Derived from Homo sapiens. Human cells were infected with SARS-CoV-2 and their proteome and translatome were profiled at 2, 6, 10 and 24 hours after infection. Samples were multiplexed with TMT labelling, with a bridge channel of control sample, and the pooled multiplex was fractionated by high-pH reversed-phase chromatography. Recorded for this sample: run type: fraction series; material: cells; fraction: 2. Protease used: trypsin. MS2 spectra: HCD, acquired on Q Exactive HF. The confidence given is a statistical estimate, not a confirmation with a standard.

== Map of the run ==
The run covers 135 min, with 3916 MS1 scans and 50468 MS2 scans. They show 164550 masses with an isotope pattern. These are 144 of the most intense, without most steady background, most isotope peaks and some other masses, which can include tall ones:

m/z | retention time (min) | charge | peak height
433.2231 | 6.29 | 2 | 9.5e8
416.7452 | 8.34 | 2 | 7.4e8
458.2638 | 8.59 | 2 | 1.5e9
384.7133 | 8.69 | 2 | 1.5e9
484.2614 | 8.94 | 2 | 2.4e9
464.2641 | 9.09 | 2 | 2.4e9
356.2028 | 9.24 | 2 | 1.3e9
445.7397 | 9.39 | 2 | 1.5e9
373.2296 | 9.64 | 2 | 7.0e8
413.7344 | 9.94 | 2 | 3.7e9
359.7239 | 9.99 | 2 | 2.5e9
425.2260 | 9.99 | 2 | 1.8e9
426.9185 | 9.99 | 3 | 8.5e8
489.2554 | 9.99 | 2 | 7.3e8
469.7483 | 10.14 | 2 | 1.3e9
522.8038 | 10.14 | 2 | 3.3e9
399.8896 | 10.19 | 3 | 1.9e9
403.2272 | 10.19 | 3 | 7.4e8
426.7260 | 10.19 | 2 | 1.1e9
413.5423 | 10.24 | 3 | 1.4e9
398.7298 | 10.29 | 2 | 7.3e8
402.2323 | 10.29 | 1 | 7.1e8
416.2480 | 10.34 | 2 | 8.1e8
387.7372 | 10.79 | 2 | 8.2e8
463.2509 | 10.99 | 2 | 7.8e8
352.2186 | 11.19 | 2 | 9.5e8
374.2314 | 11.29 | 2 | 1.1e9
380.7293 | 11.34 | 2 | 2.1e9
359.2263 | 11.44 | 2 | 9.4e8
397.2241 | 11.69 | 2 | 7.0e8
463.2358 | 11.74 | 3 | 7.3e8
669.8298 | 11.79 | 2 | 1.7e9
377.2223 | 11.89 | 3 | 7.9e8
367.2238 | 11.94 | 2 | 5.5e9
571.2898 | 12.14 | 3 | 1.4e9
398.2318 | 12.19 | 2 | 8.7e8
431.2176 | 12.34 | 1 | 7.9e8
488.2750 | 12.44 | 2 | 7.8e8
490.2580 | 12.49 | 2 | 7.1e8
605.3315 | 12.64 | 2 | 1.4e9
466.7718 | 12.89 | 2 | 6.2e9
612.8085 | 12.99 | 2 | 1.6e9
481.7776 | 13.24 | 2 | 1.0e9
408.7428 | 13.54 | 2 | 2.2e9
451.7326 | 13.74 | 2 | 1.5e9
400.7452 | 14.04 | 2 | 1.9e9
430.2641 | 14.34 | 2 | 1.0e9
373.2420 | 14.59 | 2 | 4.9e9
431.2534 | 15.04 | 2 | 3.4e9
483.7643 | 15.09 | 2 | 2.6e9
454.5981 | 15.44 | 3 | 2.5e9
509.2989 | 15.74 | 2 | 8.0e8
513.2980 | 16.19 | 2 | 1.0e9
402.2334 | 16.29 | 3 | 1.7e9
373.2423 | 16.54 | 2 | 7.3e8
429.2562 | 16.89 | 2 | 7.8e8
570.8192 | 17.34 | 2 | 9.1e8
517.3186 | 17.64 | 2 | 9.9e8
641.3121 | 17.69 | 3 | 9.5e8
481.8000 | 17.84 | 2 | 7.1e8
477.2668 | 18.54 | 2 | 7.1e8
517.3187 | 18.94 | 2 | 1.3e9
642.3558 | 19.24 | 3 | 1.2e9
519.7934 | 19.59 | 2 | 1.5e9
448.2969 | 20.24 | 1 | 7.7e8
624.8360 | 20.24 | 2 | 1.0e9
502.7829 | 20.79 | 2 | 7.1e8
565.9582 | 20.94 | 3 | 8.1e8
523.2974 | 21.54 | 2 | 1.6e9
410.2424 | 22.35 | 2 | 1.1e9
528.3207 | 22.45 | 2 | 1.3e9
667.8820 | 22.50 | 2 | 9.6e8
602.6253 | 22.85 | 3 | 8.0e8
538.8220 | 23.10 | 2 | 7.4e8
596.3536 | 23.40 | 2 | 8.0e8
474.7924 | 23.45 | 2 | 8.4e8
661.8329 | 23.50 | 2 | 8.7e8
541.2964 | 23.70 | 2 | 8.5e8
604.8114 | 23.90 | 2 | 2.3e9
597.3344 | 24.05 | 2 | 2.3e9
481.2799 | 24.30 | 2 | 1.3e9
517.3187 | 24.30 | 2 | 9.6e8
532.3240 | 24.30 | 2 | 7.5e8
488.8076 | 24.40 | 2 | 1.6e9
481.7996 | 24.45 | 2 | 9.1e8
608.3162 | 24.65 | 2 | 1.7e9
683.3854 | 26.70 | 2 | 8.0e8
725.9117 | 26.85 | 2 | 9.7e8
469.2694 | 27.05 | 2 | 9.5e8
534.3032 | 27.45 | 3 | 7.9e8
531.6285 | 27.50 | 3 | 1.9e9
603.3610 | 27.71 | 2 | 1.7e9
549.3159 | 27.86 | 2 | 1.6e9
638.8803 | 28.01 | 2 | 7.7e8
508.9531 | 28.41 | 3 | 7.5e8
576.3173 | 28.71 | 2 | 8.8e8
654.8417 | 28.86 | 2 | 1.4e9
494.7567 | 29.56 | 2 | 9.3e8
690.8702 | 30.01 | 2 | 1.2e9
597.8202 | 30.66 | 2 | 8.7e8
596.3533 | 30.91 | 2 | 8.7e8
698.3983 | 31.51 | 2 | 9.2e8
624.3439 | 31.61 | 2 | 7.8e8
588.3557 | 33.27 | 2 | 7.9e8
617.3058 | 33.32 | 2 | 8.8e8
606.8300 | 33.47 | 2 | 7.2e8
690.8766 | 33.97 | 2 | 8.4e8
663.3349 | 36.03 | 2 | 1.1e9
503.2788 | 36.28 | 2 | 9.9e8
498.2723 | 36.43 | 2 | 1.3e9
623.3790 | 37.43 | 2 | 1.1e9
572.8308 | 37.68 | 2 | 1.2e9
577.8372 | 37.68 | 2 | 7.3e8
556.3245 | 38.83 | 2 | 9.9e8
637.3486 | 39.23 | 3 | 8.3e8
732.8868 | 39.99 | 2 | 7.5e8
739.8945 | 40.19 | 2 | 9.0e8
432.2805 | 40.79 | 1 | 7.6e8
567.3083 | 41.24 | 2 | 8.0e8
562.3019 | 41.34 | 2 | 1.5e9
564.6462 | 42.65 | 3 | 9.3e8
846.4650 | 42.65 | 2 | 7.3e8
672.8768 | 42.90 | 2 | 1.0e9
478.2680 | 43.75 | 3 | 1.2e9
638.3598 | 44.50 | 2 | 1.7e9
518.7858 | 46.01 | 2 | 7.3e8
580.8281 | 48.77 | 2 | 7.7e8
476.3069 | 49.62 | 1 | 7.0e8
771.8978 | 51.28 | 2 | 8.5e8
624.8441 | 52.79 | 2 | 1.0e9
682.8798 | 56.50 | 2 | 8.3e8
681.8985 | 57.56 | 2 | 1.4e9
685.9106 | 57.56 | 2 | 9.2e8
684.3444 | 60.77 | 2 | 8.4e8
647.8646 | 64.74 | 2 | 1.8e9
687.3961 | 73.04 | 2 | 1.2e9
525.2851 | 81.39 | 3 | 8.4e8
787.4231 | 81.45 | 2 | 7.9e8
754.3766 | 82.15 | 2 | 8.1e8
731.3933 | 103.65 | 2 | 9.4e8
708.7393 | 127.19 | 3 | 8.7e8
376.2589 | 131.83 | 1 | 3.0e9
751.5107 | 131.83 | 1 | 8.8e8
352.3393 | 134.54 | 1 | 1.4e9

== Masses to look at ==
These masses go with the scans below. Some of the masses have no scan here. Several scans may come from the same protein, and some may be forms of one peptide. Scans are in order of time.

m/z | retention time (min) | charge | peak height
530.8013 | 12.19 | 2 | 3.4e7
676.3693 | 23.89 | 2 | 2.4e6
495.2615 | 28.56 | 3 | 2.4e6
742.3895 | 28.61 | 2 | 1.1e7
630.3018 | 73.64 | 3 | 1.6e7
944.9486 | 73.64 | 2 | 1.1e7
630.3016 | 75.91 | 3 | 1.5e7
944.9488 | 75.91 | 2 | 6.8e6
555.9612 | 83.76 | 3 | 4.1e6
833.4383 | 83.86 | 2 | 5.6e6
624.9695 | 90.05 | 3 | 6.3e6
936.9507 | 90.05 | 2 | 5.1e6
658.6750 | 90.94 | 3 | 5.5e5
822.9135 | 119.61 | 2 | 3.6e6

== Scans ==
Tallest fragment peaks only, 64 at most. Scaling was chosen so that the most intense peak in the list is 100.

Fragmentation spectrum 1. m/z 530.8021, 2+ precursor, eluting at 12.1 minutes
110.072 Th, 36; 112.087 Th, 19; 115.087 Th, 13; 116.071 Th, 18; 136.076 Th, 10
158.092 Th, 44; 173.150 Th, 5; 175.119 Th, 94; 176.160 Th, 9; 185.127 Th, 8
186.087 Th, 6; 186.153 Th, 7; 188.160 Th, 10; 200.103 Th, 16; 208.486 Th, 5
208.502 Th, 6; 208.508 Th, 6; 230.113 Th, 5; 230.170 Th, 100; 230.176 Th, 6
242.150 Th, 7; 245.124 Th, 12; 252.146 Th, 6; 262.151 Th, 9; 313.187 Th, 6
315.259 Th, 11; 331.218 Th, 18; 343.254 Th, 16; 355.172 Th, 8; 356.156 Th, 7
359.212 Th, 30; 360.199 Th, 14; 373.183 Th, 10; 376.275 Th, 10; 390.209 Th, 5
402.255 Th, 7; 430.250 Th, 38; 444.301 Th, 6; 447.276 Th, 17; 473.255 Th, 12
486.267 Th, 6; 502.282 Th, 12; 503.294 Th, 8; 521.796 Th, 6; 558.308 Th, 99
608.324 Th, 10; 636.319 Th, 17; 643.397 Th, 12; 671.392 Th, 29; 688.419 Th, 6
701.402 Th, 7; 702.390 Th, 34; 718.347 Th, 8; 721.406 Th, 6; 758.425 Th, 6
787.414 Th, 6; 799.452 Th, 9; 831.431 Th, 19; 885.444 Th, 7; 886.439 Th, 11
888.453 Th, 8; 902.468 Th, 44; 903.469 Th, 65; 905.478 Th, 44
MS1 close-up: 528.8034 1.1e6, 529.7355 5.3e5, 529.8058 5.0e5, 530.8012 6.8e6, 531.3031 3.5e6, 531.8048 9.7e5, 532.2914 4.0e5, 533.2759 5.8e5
Leading candidate: (tmt)-EAQLQSR
Assignment confidence: 99%
Explained peaks: 230.170 (tag ion) | 558.308 (b3+) | 175.119 (y1+) | 158.092 (y1-NH3+) | 430.250 (b2+) | 702.390 (y6+) | 359.212 (b1+) | 671.392 (b4+) | 112.087 (R-NH3 immonium) | 331.218 (a1+) | 200.103 (AQ internal) | 245.124 (y2-NH3+) | 643.397 (a4+) | 373.183 (y3-NH3+) | 262.151 (y2+) | 799.452 (b5+) | 503.294 (y4+) | 242.150 (QL internal) | 402.255 (a2+) | 521.796 (p-H2O++) | 313.187 (AQL internal) | 486.267 (y4-NH3+) | 390.209 (y3+)

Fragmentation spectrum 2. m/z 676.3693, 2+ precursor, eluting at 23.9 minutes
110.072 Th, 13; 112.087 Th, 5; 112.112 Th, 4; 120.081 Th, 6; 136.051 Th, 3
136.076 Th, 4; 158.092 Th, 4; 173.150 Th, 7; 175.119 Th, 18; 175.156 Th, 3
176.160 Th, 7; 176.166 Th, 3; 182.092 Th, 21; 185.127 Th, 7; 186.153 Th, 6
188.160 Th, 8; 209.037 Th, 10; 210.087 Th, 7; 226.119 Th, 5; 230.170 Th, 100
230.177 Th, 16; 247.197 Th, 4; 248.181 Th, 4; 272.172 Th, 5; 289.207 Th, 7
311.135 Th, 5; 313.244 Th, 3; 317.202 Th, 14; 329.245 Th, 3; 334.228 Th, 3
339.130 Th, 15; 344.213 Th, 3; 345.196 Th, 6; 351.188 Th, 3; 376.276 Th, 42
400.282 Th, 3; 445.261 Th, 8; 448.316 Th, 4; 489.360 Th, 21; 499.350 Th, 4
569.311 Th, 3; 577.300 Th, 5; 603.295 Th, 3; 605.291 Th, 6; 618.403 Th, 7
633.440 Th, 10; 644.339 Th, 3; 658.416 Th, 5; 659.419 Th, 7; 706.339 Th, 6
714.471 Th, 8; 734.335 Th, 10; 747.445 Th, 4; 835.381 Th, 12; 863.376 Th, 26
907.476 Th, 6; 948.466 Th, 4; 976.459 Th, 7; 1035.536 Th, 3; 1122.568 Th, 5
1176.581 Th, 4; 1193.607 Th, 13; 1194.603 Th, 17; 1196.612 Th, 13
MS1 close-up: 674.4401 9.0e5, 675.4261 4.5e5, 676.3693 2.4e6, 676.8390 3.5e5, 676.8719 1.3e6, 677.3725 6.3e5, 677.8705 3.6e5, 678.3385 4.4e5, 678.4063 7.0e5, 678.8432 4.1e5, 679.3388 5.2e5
Leading candidate: (tmt)-SQC(cam)EELK(tmt)
Assignment confidence: 99%
Explained peaks: 230.170 (tag ion) | 376.276 (y1+) | 863.376 (b5+) | 489.360 (y2+) | 317.202 (b1+) | 835.381 (a5+) | 734.335 (b4+) | 445.261 (b2+) | 289.207 (a1+) | 618.403 (y3+) | 976.459 (b6+) | 706.339 (a4+) | 907.476 (y5+) | 605.291 (b3+) | 577.300 (a3+) | 747.445 (y4+) | 948.466 (a6+) | 1035.536 (y6+)

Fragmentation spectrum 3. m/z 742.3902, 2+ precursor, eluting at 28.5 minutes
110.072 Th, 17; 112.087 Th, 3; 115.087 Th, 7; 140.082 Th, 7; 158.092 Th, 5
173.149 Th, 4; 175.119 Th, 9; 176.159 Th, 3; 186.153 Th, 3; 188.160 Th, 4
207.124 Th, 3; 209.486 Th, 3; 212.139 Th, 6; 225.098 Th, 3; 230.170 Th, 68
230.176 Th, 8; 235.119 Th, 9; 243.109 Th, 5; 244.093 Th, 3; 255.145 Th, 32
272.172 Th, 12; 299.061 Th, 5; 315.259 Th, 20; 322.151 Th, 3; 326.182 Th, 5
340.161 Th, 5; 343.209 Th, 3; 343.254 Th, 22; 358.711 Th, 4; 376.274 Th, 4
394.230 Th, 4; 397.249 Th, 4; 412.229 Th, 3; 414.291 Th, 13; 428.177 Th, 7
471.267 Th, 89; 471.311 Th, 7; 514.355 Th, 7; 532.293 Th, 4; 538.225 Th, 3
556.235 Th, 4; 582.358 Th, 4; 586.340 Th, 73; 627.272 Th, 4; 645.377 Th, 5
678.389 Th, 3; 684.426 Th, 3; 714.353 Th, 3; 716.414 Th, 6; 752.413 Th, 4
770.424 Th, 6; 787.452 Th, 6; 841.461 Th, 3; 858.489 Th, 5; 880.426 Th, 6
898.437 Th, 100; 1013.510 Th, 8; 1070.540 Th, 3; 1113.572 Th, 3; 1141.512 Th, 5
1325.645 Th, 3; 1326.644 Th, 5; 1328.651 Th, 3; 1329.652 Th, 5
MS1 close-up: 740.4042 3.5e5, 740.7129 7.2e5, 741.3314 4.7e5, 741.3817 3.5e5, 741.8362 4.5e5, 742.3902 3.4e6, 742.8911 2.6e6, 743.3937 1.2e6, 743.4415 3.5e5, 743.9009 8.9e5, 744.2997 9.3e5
Leading candidate: (tmt)-LAGDPSAGDGAAPR
Assignment confidence: 99%
Explained peaks: 898.437 (y10+) | 471.267 (y5+) | 586.340 (b4+) | 230.170 (tag ion) | 255.145 (y2-NH3+) | 343.254 (b1+) | 315.259 (a1+) | 414.291 (b2+) | 272.172 (y2+) | 175.119 (y1+) | 1013.510 (b9+) | 428.177 (PSAGD internal) | 471.311 (b3+) | 770.424 (b6+) | 880.426 (y10-H2O+) | 326.182 (y3-NH3+) | 158.092 (y1-NH3+) | 752.413 (b6-H2O+) | 841.461 (b7+) | 343.209 (y3+) | 1070.540 (b10+) | 112.087 (R-NH3 immonium) | 244.093 (AGD internal) | 714.353 (y8+)

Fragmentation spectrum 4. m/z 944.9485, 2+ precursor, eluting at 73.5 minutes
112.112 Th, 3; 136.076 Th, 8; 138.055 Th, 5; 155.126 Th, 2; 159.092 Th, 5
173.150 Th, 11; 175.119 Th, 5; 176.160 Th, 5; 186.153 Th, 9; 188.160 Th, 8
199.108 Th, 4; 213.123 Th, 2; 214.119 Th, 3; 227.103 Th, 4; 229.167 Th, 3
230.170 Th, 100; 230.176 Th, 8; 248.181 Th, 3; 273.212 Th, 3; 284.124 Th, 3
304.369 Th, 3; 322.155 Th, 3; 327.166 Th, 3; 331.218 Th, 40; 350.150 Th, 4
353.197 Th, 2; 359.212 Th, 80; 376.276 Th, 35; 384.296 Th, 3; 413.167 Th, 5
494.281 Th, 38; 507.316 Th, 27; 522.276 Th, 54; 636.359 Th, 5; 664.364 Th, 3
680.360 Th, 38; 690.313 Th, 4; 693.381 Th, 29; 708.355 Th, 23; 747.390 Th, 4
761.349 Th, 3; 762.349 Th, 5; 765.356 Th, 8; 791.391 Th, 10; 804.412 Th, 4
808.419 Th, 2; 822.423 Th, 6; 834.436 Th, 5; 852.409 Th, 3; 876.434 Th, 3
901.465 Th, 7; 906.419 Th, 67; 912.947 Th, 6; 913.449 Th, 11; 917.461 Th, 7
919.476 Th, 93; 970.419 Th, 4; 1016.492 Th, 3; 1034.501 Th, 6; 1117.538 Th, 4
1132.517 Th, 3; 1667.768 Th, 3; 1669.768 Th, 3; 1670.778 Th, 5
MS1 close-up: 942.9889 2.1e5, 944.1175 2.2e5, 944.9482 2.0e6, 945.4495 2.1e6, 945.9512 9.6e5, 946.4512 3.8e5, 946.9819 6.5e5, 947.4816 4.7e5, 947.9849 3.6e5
Leading candidate: (tmt)-EYWM(ox)DPEGEMK(tmt)
Assignment confidence: 99%
Explained peaks: 230.170 (tag ion) | 919.476 (y6+) | 359.212 (b1+) | 906.419 (b5-CH4SO+) | 522.276 (b2+) | 331.218 (a1+) | 494.281 (a2+) | 680.360 (a3+) | 376.276 (y1+) | 693.381 (y4+) | 507.316 (y2+) | 708.355 (b3+) | 913.449 (p-CH4SO++ M+1) | 791.391 (b4-CH4SO+) | 136.076 (Y immonium) | 901.465 (y6-H2O+) | 912.947 (p-CH4SO++) | 1034.501 (y7+) | 822.423 (y5+) | 413.167 (PEGE internal) | 636.359 (y3+) | 159.092 (W immonium) | 227.103 (PE internal) | 1117.538 (y8-CH4SO+) | 804.412 (y5-H2O+) | 350.150 (YW internal) | 970.419 (b5+) | 199.108 (PE-CO internal) | 1016.492 (y7-H2O+) | 284.124 (PEG internal) | 322.155 (YW-CO internal) | 1132.517 (b7-CH4SO+)

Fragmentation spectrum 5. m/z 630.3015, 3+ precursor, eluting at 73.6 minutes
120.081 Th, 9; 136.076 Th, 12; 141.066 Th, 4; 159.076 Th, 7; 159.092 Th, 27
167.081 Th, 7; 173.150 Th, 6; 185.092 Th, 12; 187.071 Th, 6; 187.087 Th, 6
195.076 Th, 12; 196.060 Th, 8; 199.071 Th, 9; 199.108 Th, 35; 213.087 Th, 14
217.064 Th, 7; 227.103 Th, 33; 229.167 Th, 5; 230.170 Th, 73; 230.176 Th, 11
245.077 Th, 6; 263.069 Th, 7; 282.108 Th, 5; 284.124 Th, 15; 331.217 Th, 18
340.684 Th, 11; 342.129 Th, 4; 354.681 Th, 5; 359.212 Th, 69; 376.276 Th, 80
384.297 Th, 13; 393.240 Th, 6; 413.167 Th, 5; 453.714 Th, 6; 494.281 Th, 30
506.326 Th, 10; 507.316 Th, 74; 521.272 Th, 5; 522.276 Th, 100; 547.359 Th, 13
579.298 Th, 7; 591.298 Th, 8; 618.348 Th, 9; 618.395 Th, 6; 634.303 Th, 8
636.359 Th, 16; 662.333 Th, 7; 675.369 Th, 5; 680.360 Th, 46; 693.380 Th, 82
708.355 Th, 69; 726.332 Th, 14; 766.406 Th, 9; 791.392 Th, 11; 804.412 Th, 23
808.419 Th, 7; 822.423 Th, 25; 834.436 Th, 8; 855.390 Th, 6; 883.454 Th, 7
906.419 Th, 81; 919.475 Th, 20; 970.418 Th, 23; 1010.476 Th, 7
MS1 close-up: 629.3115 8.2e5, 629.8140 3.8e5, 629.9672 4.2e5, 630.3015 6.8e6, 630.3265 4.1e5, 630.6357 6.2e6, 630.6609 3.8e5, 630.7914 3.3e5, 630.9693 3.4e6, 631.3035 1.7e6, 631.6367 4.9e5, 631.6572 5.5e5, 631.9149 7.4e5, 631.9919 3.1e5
The same neutral mass as scan 4, in a different charge state and at about the same time. Shared peaks include scan 4's b3+, b5+, y1+, y2+, y3+, y4+, y5+ and y6+.
Leading candidate: (tmt)-EYWM(ox)DPEGEMK(tmt)
Assignment confidence: 99%
Explained peaks: 522.276 (b2+) | 693.380 (y4+) | 906.419 (b5-CH4SO+) | 376.276 (y1+) | 507.316 (y2+) | 230.170 (tag ion) | 708.355 (b3+) | 359.212 (b1+) | 680.360 (a3+) | 199.108 (PE-CO internal) | 227.103 (PE internal) | 494.281 (a2+) | 159.092 (W immonium) | 822.423 (y5+) | 804.412 (y5-H2O+) | 970.418 (b5+) | 919.475 (y6+) | 331.217 (a1+) | 636.359 (y3+) | 284.124 (PEG internal) | 213.087 (DP internal) | 136.076 (Y immonium) | 185.092 (DP-CO internal) | 791.392 (b4-CH4SO+) | 618.348 (y3-H2O+) | 263.069 (M(ox)D internal) | 159.076 (EG-CO internal) | 187.071 (EG internal) | 855.390 (b4+) | 413.167 (PEGE internal) | 675.369 (y4-H2O+) | 342.129 (DPE internal)

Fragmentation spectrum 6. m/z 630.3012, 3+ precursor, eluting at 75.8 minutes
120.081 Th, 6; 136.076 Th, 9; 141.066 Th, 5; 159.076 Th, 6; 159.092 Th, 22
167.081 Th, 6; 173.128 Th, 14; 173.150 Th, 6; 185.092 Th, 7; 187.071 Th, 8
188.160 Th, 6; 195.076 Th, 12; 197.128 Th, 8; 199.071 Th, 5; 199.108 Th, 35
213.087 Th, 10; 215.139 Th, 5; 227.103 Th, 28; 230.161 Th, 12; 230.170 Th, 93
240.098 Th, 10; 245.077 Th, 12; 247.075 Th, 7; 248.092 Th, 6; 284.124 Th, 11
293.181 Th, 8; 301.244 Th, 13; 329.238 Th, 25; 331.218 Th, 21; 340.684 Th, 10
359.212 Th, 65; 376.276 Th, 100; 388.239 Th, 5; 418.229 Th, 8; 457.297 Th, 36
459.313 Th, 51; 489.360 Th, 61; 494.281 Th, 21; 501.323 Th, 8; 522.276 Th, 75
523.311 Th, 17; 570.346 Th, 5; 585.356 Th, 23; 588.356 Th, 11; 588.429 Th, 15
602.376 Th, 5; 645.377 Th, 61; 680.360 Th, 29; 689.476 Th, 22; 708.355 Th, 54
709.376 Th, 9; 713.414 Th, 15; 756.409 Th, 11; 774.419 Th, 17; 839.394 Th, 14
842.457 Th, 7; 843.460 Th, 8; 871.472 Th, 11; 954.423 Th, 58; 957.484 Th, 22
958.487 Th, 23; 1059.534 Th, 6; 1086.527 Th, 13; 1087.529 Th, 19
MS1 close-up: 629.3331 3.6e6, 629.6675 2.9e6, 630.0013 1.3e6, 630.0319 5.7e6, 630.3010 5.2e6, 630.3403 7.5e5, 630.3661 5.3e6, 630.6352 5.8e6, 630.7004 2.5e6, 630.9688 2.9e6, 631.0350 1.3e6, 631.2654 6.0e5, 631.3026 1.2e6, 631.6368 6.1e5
Same neutral mass as scan 4, at another charge, but 2 min later. A modification may sit on another residue here, which would move the fragments between the two sites. The peaks in common include that scan's b1+, b2+, b3+ and y1+.
Leading candidate: (tmt)-EYWMDPEGEM(ox)K(tmt)
Assignment confidence: 99%
Explained peaks: 376.276 (y1+) | 230.170 (tag ion) | 522.276 (b2+) | 359.212 (b1+) | 645.377 (y4-CH4SO+) | 954.423 (b5+) | 708.355 (b3+) | 459.313 (y2-CH4SO+) | 680.360 (a3+) | 159.092 (W immonium) | 494.281 (a2+) | 331.218 (a1+) | 774.419 (y5-CH4SO+) | 523.311 (y2+) | 839.394 (b4+) | 871.472 (y6-CH4SO+) | 588.356 (y3-CH4SO+) | 284.124 (PEG internal) | 136.076 (Y immonium) | 709.376 (y4+)

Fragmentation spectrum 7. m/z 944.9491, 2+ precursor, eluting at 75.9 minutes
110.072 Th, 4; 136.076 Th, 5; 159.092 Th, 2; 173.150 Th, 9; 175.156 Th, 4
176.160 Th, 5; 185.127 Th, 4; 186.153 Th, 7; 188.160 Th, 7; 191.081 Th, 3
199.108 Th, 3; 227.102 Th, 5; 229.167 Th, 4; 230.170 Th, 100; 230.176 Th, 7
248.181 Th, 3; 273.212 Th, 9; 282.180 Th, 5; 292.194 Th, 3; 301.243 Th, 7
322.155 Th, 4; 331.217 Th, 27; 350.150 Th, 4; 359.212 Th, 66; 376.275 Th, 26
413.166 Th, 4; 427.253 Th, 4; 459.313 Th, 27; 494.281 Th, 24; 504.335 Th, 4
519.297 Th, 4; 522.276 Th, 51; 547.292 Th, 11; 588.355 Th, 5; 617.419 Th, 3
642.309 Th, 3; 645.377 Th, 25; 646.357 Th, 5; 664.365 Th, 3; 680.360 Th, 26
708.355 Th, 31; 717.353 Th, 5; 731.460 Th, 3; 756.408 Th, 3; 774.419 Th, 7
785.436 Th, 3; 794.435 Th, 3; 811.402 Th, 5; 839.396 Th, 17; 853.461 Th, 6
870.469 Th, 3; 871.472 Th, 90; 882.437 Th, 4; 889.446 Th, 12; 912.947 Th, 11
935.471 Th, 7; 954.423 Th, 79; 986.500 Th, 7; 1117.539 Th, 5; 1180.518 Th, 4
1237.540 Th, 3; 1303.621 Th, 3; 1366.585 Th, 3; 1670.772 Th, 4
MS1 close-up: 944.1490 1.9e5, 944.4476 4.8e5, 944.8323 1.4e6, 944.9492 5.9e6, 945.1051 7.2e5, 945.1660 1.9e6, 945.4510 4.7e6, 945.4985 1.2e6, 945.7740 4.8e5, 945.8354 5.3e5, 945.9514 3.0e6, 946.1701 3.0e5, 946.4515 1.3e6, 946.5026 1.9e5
Same neutral mass as scan 5, in a different charge state, but 2 min later. A modification may sit on another residue here, which would move the fragments between the two sites. The peaks in common include that scan's b1+, b2+, b3+ and y1+.
Leading candidate: (tmt)-EYWMDPEGEM(ox)K(tmt)
Assignment confidence: 99%
Explained peaks: 230.170 (tag ion) | 871.472 (y6-CH4SO+) | 954.423 (b5+) | 359.212 (b1+) | 522.276 (b2+) | 708.355 (b3+) | 331.217 (a1+) | 459.313 (y2-CH4SO+) | 376.275 (y1+) | 680.360 (a3+) | 645.377 (y4-CH4SO+) | 494.281 (a2+) | 839.396 (b4+) | 912.947 (p-CH4SO++) | 935.471 (y6+) | 774.419 (y5-CH4SO+) | 986.500 (y7-CH4SO+) | 1117.539 (y8-CH4SO+) | 136.076 (Y immonium) | 811.402 (a4+) | 227.102 (PE internal) | 588.355 (y3-CH4SO+) | 350.150 (YW internal) | 413.166 (PEGE internal) | 322.155 (YW-CO internal) | 1180.518 (b7+) | 1303.621 (y9-CH4SO+) | 1237.540 (b8+) | 1366.585 (b9+) | 199.108 (PE-CO internal) | 159.092 (W immonium)

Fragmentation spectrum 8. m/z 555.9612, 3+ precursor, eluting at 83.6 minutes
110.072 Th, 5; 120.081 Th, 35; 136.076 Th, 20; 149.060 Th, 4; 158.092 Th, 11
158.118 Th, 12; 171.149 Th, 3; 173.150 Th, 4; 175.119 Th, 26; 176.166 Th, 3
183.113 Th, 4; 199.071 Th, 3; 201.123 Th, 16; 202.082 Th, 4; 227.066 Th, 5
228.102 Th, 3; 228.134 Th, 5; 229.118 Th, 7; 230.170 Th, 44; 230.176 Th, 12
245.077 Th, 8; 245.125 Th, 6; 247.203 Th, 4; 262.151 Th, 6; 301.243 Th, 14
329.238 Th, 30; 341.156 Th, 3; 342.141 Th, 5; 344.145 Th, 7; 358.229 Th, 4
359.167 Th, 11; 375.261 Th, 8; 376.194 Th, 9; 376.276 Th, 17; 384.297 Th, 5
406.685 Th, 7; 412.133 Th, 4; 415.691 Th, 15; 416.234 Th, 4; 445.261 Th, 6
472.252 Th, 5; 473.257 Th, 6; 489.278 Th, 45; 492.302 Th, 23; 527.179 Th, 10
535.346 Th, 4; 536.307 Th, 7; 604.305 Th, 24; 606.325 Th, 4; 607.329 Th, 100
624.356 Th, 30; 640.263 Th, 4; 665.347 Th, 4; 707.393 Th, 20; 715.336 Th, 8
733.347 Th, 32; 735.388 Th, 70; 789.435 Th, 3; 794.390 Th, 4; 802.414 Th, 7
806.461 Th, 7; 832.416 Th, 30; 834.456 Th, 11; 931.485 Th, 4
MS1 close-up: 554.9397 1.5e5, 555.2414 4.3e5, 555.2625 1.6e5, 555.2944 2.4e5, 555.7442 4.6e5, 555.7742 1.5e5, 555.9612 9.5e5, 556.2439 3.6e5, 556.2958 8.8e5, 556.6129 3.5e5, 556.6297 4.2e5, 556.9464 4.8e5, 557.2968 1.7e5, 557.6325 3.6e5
Leading candidate: (tmt)-VYDQVVEDLNSR
Assignment confidence: 99%
Explained peaks: 607.329 (b3+) | 735.388 (b4+) | 489.278 (y4+) | 230.170 (tag ion) | 733.347 (y6+) | 329.238 (b1+) | 832.416 (y7+) | 175.119 (y1+) | 604.305 (y5+) | 492.302 (b2+) | 136.076 (Y immonium) | 707.393 (a4+) | 201.123 (VE-CO internal) | 301.243 (a1+) | 834.456 (b5+) | 158.092 (y1-NH3+) | 359.167 (y3-NH3+) | 376.194 (y3+) | 245.077 (ED internal) | 715.336 (y6-H2O+) | 229.118 (VE internal) | 344.145 (VED internal) | 806.461 (a5+) | 262.151 (y2+) | 245.125 (y2-NH3+) | 227.066 (ED-H2O internal) | 472.252 (y4-NH3+) | 228.134 (QV internal) | 202.082 (NS internal) | 931.485 (y8+)

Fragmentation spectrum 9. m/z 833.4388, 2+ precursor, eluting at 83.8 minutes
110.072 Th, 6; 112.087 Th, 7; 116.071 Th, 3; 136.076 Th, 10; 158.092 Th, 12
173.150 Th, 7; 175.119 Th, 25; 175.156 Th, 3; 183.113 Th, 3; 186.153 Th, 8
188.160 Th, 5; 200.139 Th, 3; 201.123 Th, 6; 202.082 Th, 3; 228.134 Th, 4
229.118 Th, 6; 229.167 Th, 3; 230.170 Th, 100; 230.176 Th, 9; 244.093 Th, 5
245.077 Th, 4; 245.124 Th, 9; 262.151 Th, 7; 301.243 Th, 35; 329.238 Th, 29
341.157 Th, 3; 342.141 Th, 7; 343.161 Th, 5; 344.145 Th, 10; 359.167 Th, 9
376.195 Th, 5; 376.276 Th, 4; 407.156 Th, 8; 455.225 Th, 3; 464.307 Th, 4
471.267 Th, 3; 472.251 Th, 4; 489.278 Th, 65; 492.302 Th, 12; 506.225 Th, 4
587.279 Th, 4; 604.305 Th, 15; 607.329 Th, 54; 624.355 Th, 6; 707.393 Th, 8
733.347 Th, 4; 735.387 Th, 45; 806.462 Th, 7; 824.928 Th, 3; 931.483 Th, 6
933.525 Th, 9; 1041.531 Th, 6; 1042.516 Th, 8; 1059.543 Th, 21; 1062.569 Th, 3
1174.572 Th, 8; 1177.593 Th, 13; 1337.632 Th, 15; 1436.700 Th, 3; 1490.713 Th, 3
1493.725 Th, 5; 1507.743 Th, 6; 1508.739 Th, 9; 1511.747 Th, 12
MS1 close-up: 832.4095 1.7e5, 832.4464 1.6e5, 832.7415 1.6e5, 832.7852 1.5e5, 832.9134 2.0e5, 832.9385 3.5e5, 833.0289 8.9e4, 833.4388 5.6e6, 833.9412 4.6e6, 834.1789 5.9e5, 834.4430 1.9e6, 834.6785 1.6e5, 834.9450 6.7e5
Same neutral mass as scan 8, at another charge and at about the same time. Recurring here: scan 8's b4+, y1+, y2+, y3+, y4+, y5+, y6+ and y8+.
Leading candidate: (tmt)-VYDQVVEDLNSR
Assignment confidence: 99%
Explained peaks: 230.170 (tag ion) | 489.278 (y4+) | 607.329 (b3+) | 735.387 (b4+) | 301.243 (a1+) | 329.238 (b1+) | 175.119 (y1+) | 1059.543 (y9+) | 604.305 (y5+) | 1337.632 (y11+) | 1177.593 (b8+) | 492.302 (b2+) | 158.092 (y1-NH3+) | 344.145 (VED internal) | 136.076 (Y immonium) | 933.525 (b6+) | 359.167 (y3-NH3+) | 245.124 (y2-NH3+) | 1174.572 (y10+) | 707.393 (a4+) | 1042.516 (y9-NH3+) | 407.156 (YDQ internal) | 262.151 (y2+) | 112.087 (R-NH3 immonium) | 931.483 (y8+) | 201.123 (VE-CO internal) | 1041.531 (y9-H2O+) | 229.118 (VE internal) | 343.161 (DQV internal) | 376.195 (y3+) | 244.093 (DQ internal) | 587.279 (y5-NH3+) | 464.307 (a2+) | 228.134 (QV internal) | 245.077 (ED internal) | 506.225 (YDQV internal) | 472.251 (y4-NH3+) | 733.347 (y6+) | 471.267 (y4-H2O+) | 824.928 (p-NH3++) | 202.082 (NS internal) | 1062.569 (b7+) | 200.139 (QV-CO internal)

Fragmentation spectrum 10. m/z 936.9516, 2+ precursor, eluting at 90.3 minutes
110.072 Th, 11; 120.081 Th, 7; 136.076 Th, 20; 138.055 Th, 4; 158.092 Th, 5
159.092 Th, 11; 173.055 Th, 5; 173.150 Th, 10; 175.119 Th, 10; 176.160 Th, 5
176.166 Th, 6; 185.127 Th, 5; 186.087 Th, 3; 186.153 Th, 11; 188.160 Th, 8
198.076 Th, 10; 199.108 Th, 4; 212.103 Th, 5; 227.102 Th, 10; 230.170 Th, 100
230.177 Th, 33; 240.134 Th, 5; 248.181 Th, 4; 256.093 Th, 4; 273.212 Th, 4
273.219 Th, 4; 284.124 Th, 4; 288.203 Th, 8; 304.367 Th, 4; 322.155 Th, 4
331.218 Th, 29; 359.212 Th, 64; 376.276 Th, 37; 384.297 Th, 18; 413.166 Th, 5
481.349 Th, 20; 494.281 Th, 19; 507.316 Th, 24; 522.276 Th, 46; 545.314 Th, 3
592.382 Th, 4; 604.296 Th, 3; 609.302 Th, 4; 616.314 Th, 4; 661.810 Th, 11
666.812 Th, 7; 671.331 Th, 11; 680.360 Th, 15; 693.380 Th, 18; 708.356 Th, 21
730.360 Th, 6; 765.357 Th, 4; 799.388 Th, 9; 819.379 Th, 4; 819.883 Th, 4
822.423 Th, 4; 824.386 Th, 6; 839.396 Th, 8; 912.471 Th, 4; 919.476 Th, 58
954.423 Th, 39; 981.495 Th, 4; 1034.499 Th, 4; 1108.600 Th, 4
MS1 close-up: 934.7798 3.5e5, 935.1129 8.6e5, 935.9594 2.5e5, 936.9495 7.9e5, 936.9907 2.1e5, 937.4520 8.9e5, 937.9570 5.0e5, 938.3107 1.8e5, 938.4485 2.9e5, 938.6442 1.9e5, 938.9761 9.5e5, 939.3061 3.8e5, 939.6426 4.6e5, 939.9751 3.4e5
Against scan 6, the neutral mass is about 15.99 Da lighter. The peaks in common include that scan's b1+, b2+, b3+, b4+, b5+ and y1+. Moved by the same mass: that scan's y2+ to 507.316, y4+ to 693.380.
Leading candidate: (tmt)-EYWMDPEGEMK(tmt)
Assignment confidence: 99%
Explained peaks: 230.170 (tag ion) | 359.212 (b1+) | 919.476 (y6+) | 522.276 (b2+) | 954.423 (b5+) | 376.276 (y1+) | 331.218 (a1+) | 507.316 (y2+) | 708.356 (b3+) | 136.076 (Y immonium) | 494.281 (a2+) | 693.380 (y4+) | 680.360 (a3+) | 159.092 (W immonium) | 227.102 (PE internal) | 839.396 (b4+) | 413.166 (PEGE internal) | 1034.499 (y7+) | 284.124 (PEG internal) | 822.423 (y5+) | 199.108 (PE-CO internal)

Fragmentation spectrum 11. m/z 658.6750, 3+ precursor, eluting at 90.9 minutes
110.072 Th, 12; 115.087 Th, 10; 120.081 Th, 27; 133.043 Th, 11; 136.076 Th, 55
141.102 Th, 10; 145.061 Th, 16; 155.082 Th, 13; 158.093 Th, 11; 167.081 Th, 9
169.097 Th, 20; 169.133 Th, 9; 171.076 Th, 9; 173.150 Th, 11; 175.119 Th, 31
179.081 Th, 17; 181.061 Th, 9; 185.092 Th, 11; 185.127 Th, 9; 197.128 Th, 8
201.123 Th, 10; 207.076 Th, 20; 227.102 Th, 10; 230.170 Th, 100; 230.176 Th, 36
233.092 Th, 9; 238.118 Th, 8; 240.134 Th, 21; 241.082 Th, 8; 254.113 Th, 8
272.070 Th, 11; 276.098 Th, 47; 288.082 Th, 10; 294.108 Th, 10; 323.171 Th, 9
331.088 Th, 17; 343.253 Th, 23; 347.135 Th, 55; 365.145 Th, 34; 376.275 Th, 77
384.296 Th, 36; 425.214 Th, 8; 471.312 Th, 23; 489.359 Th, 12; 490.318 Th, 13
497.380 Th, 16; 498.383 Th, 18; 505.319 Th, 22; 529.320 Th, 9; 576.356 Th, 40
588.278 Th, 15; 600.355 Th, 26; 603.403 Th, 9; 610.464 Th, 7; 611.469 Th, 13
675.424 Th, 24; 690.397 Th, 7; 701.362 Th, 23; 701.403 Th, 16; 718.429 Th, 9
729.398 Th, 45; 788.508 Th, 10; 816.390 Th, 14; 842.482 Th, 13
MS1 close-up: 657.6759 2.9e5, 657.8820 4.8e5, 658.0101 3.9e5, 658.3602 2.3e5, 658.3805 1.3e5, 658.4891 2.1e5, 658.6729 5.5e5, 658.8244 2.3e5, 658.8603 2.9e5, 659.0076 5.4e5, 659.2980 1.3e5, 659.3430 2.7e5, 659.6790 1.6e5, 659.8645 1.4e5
Leading candidate: (tmt)-LQEELNTTDLYSYR
Assignment confidence: 99%
Explained peaks: 230.170 (tag ion) | 136.076 (Y immonium) | 729.398 (b4+) | 175.119 (y1+) | 600.355 (b3+) | 471.312 (b2+) | 701.362 (y5+) | 343.253 (b1+) | 701.403 (a4+) | 588.278 (y4+) | 816.390 (y6+) | 842.482 (b5+) | 158.093 (y1-NH3+) | 425.214 (y3+)

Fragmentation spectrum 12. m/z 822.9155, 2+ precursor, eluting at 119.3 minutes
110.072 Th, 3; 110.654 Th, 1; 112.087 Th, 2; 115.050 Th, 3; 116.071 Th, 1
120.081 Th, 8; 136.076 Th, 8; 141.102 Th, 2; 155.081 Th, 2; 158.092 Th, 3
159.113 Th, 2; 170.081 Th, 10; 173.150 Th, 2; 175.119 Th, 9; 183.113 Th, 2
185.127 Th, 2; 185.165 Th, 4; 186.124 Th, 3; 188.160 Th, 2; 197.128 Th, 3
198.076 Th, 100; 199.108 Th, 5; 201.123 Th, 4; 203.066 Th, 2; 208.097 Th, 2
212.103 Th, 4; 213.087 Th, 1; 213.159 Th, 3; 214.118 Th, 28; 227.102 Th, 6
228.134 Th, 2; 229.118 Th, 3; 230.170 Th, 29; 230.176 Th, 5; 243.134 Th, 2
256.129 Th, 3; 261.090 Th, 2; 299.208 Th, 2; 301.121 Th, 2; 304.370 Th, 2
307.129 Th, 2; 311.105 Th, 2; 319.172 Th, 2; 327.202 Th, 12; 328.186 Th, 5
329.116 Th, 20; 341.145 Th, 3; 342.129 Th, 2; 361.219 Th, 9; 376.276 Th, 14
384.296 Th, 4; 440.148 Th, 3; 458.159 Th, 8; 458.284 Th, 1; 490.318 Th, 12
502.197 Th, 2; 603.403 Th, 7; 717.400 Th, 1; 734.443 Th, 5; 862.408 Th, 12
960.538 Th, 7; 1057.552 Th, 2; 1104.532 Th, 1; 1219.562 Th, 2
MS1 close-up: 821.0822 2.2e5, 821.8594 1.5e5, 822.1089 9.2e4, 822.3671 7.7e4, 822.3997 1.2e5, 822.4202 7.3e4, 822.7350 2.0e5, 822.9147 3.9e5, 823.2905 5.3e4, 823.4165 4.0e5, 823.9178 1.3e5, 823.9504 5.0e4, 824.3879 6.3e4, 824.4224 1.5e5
Leading candidate: unidentified

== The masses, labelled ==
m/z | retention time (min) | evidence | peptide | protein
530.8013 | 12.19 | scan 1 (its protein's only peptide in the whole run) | (tmt)-EAQLQSR | MRPL55 (rests on one peptide)
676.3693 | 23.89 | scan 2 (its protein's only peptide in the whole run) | (tmt)-SQC(cam)EELK(tmt) | MORC3 (rests on one peptide)
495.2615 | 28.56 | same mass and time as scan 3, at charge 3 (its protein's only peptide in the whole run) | (tmt)-LAGDPSAGDGAAPR | PDXP (rests on one peptide)
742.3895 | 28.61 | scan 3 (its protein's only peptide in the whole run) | (tmt)-LAGDPSAGDGAAPR | PDXP (rests on one peptide)
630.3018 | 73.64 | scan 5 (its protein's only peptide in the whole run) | (tmt)-EYWM(ox)DPEGEMK(tmt) | SUB1 (rests on one peptide)
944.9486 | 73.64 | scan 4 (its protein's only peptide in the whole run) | (tmt)-EYWM(ox)DPEGEMK(tmt) | SUB1 (rests on one peptide)
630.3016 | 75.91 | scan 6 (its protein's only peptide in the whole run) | (tmt)-EYWMDPEGEM(ox)K(tmt) | SUB1 (rests on one peptide)
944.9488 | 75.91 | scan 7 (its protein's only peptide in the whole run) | (tmt)-EYWMDPEGEM(ox)K(tmt) | SUB1 (rests on one peptide)
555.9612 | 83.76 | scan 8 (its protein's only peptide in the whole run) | (tmt)-VYDQVVEDLNSR | SSU72 (rests on one peptide)
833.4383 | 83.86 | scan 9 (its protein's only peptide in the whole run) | (tmt)-VYDQVVEDLNSR | SSU72 (rests on one peptide)
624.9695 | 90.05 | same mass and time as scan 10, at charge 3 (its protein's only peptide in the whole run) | (tmt)-EYWMDPEGEMK(tmt) | SUB1 (rests on one peptide)
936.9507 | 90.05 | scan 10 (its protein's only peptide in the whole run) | (tmt)-EYWMDPEGEMK(tmt) | SUB1 (rests on one peptide)
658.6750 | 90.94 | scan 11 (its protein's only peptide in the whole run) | (tmt)-LQEELNTTDLYSYR | THADA (rests on one peptide)
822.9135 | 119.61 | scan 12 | unknown | -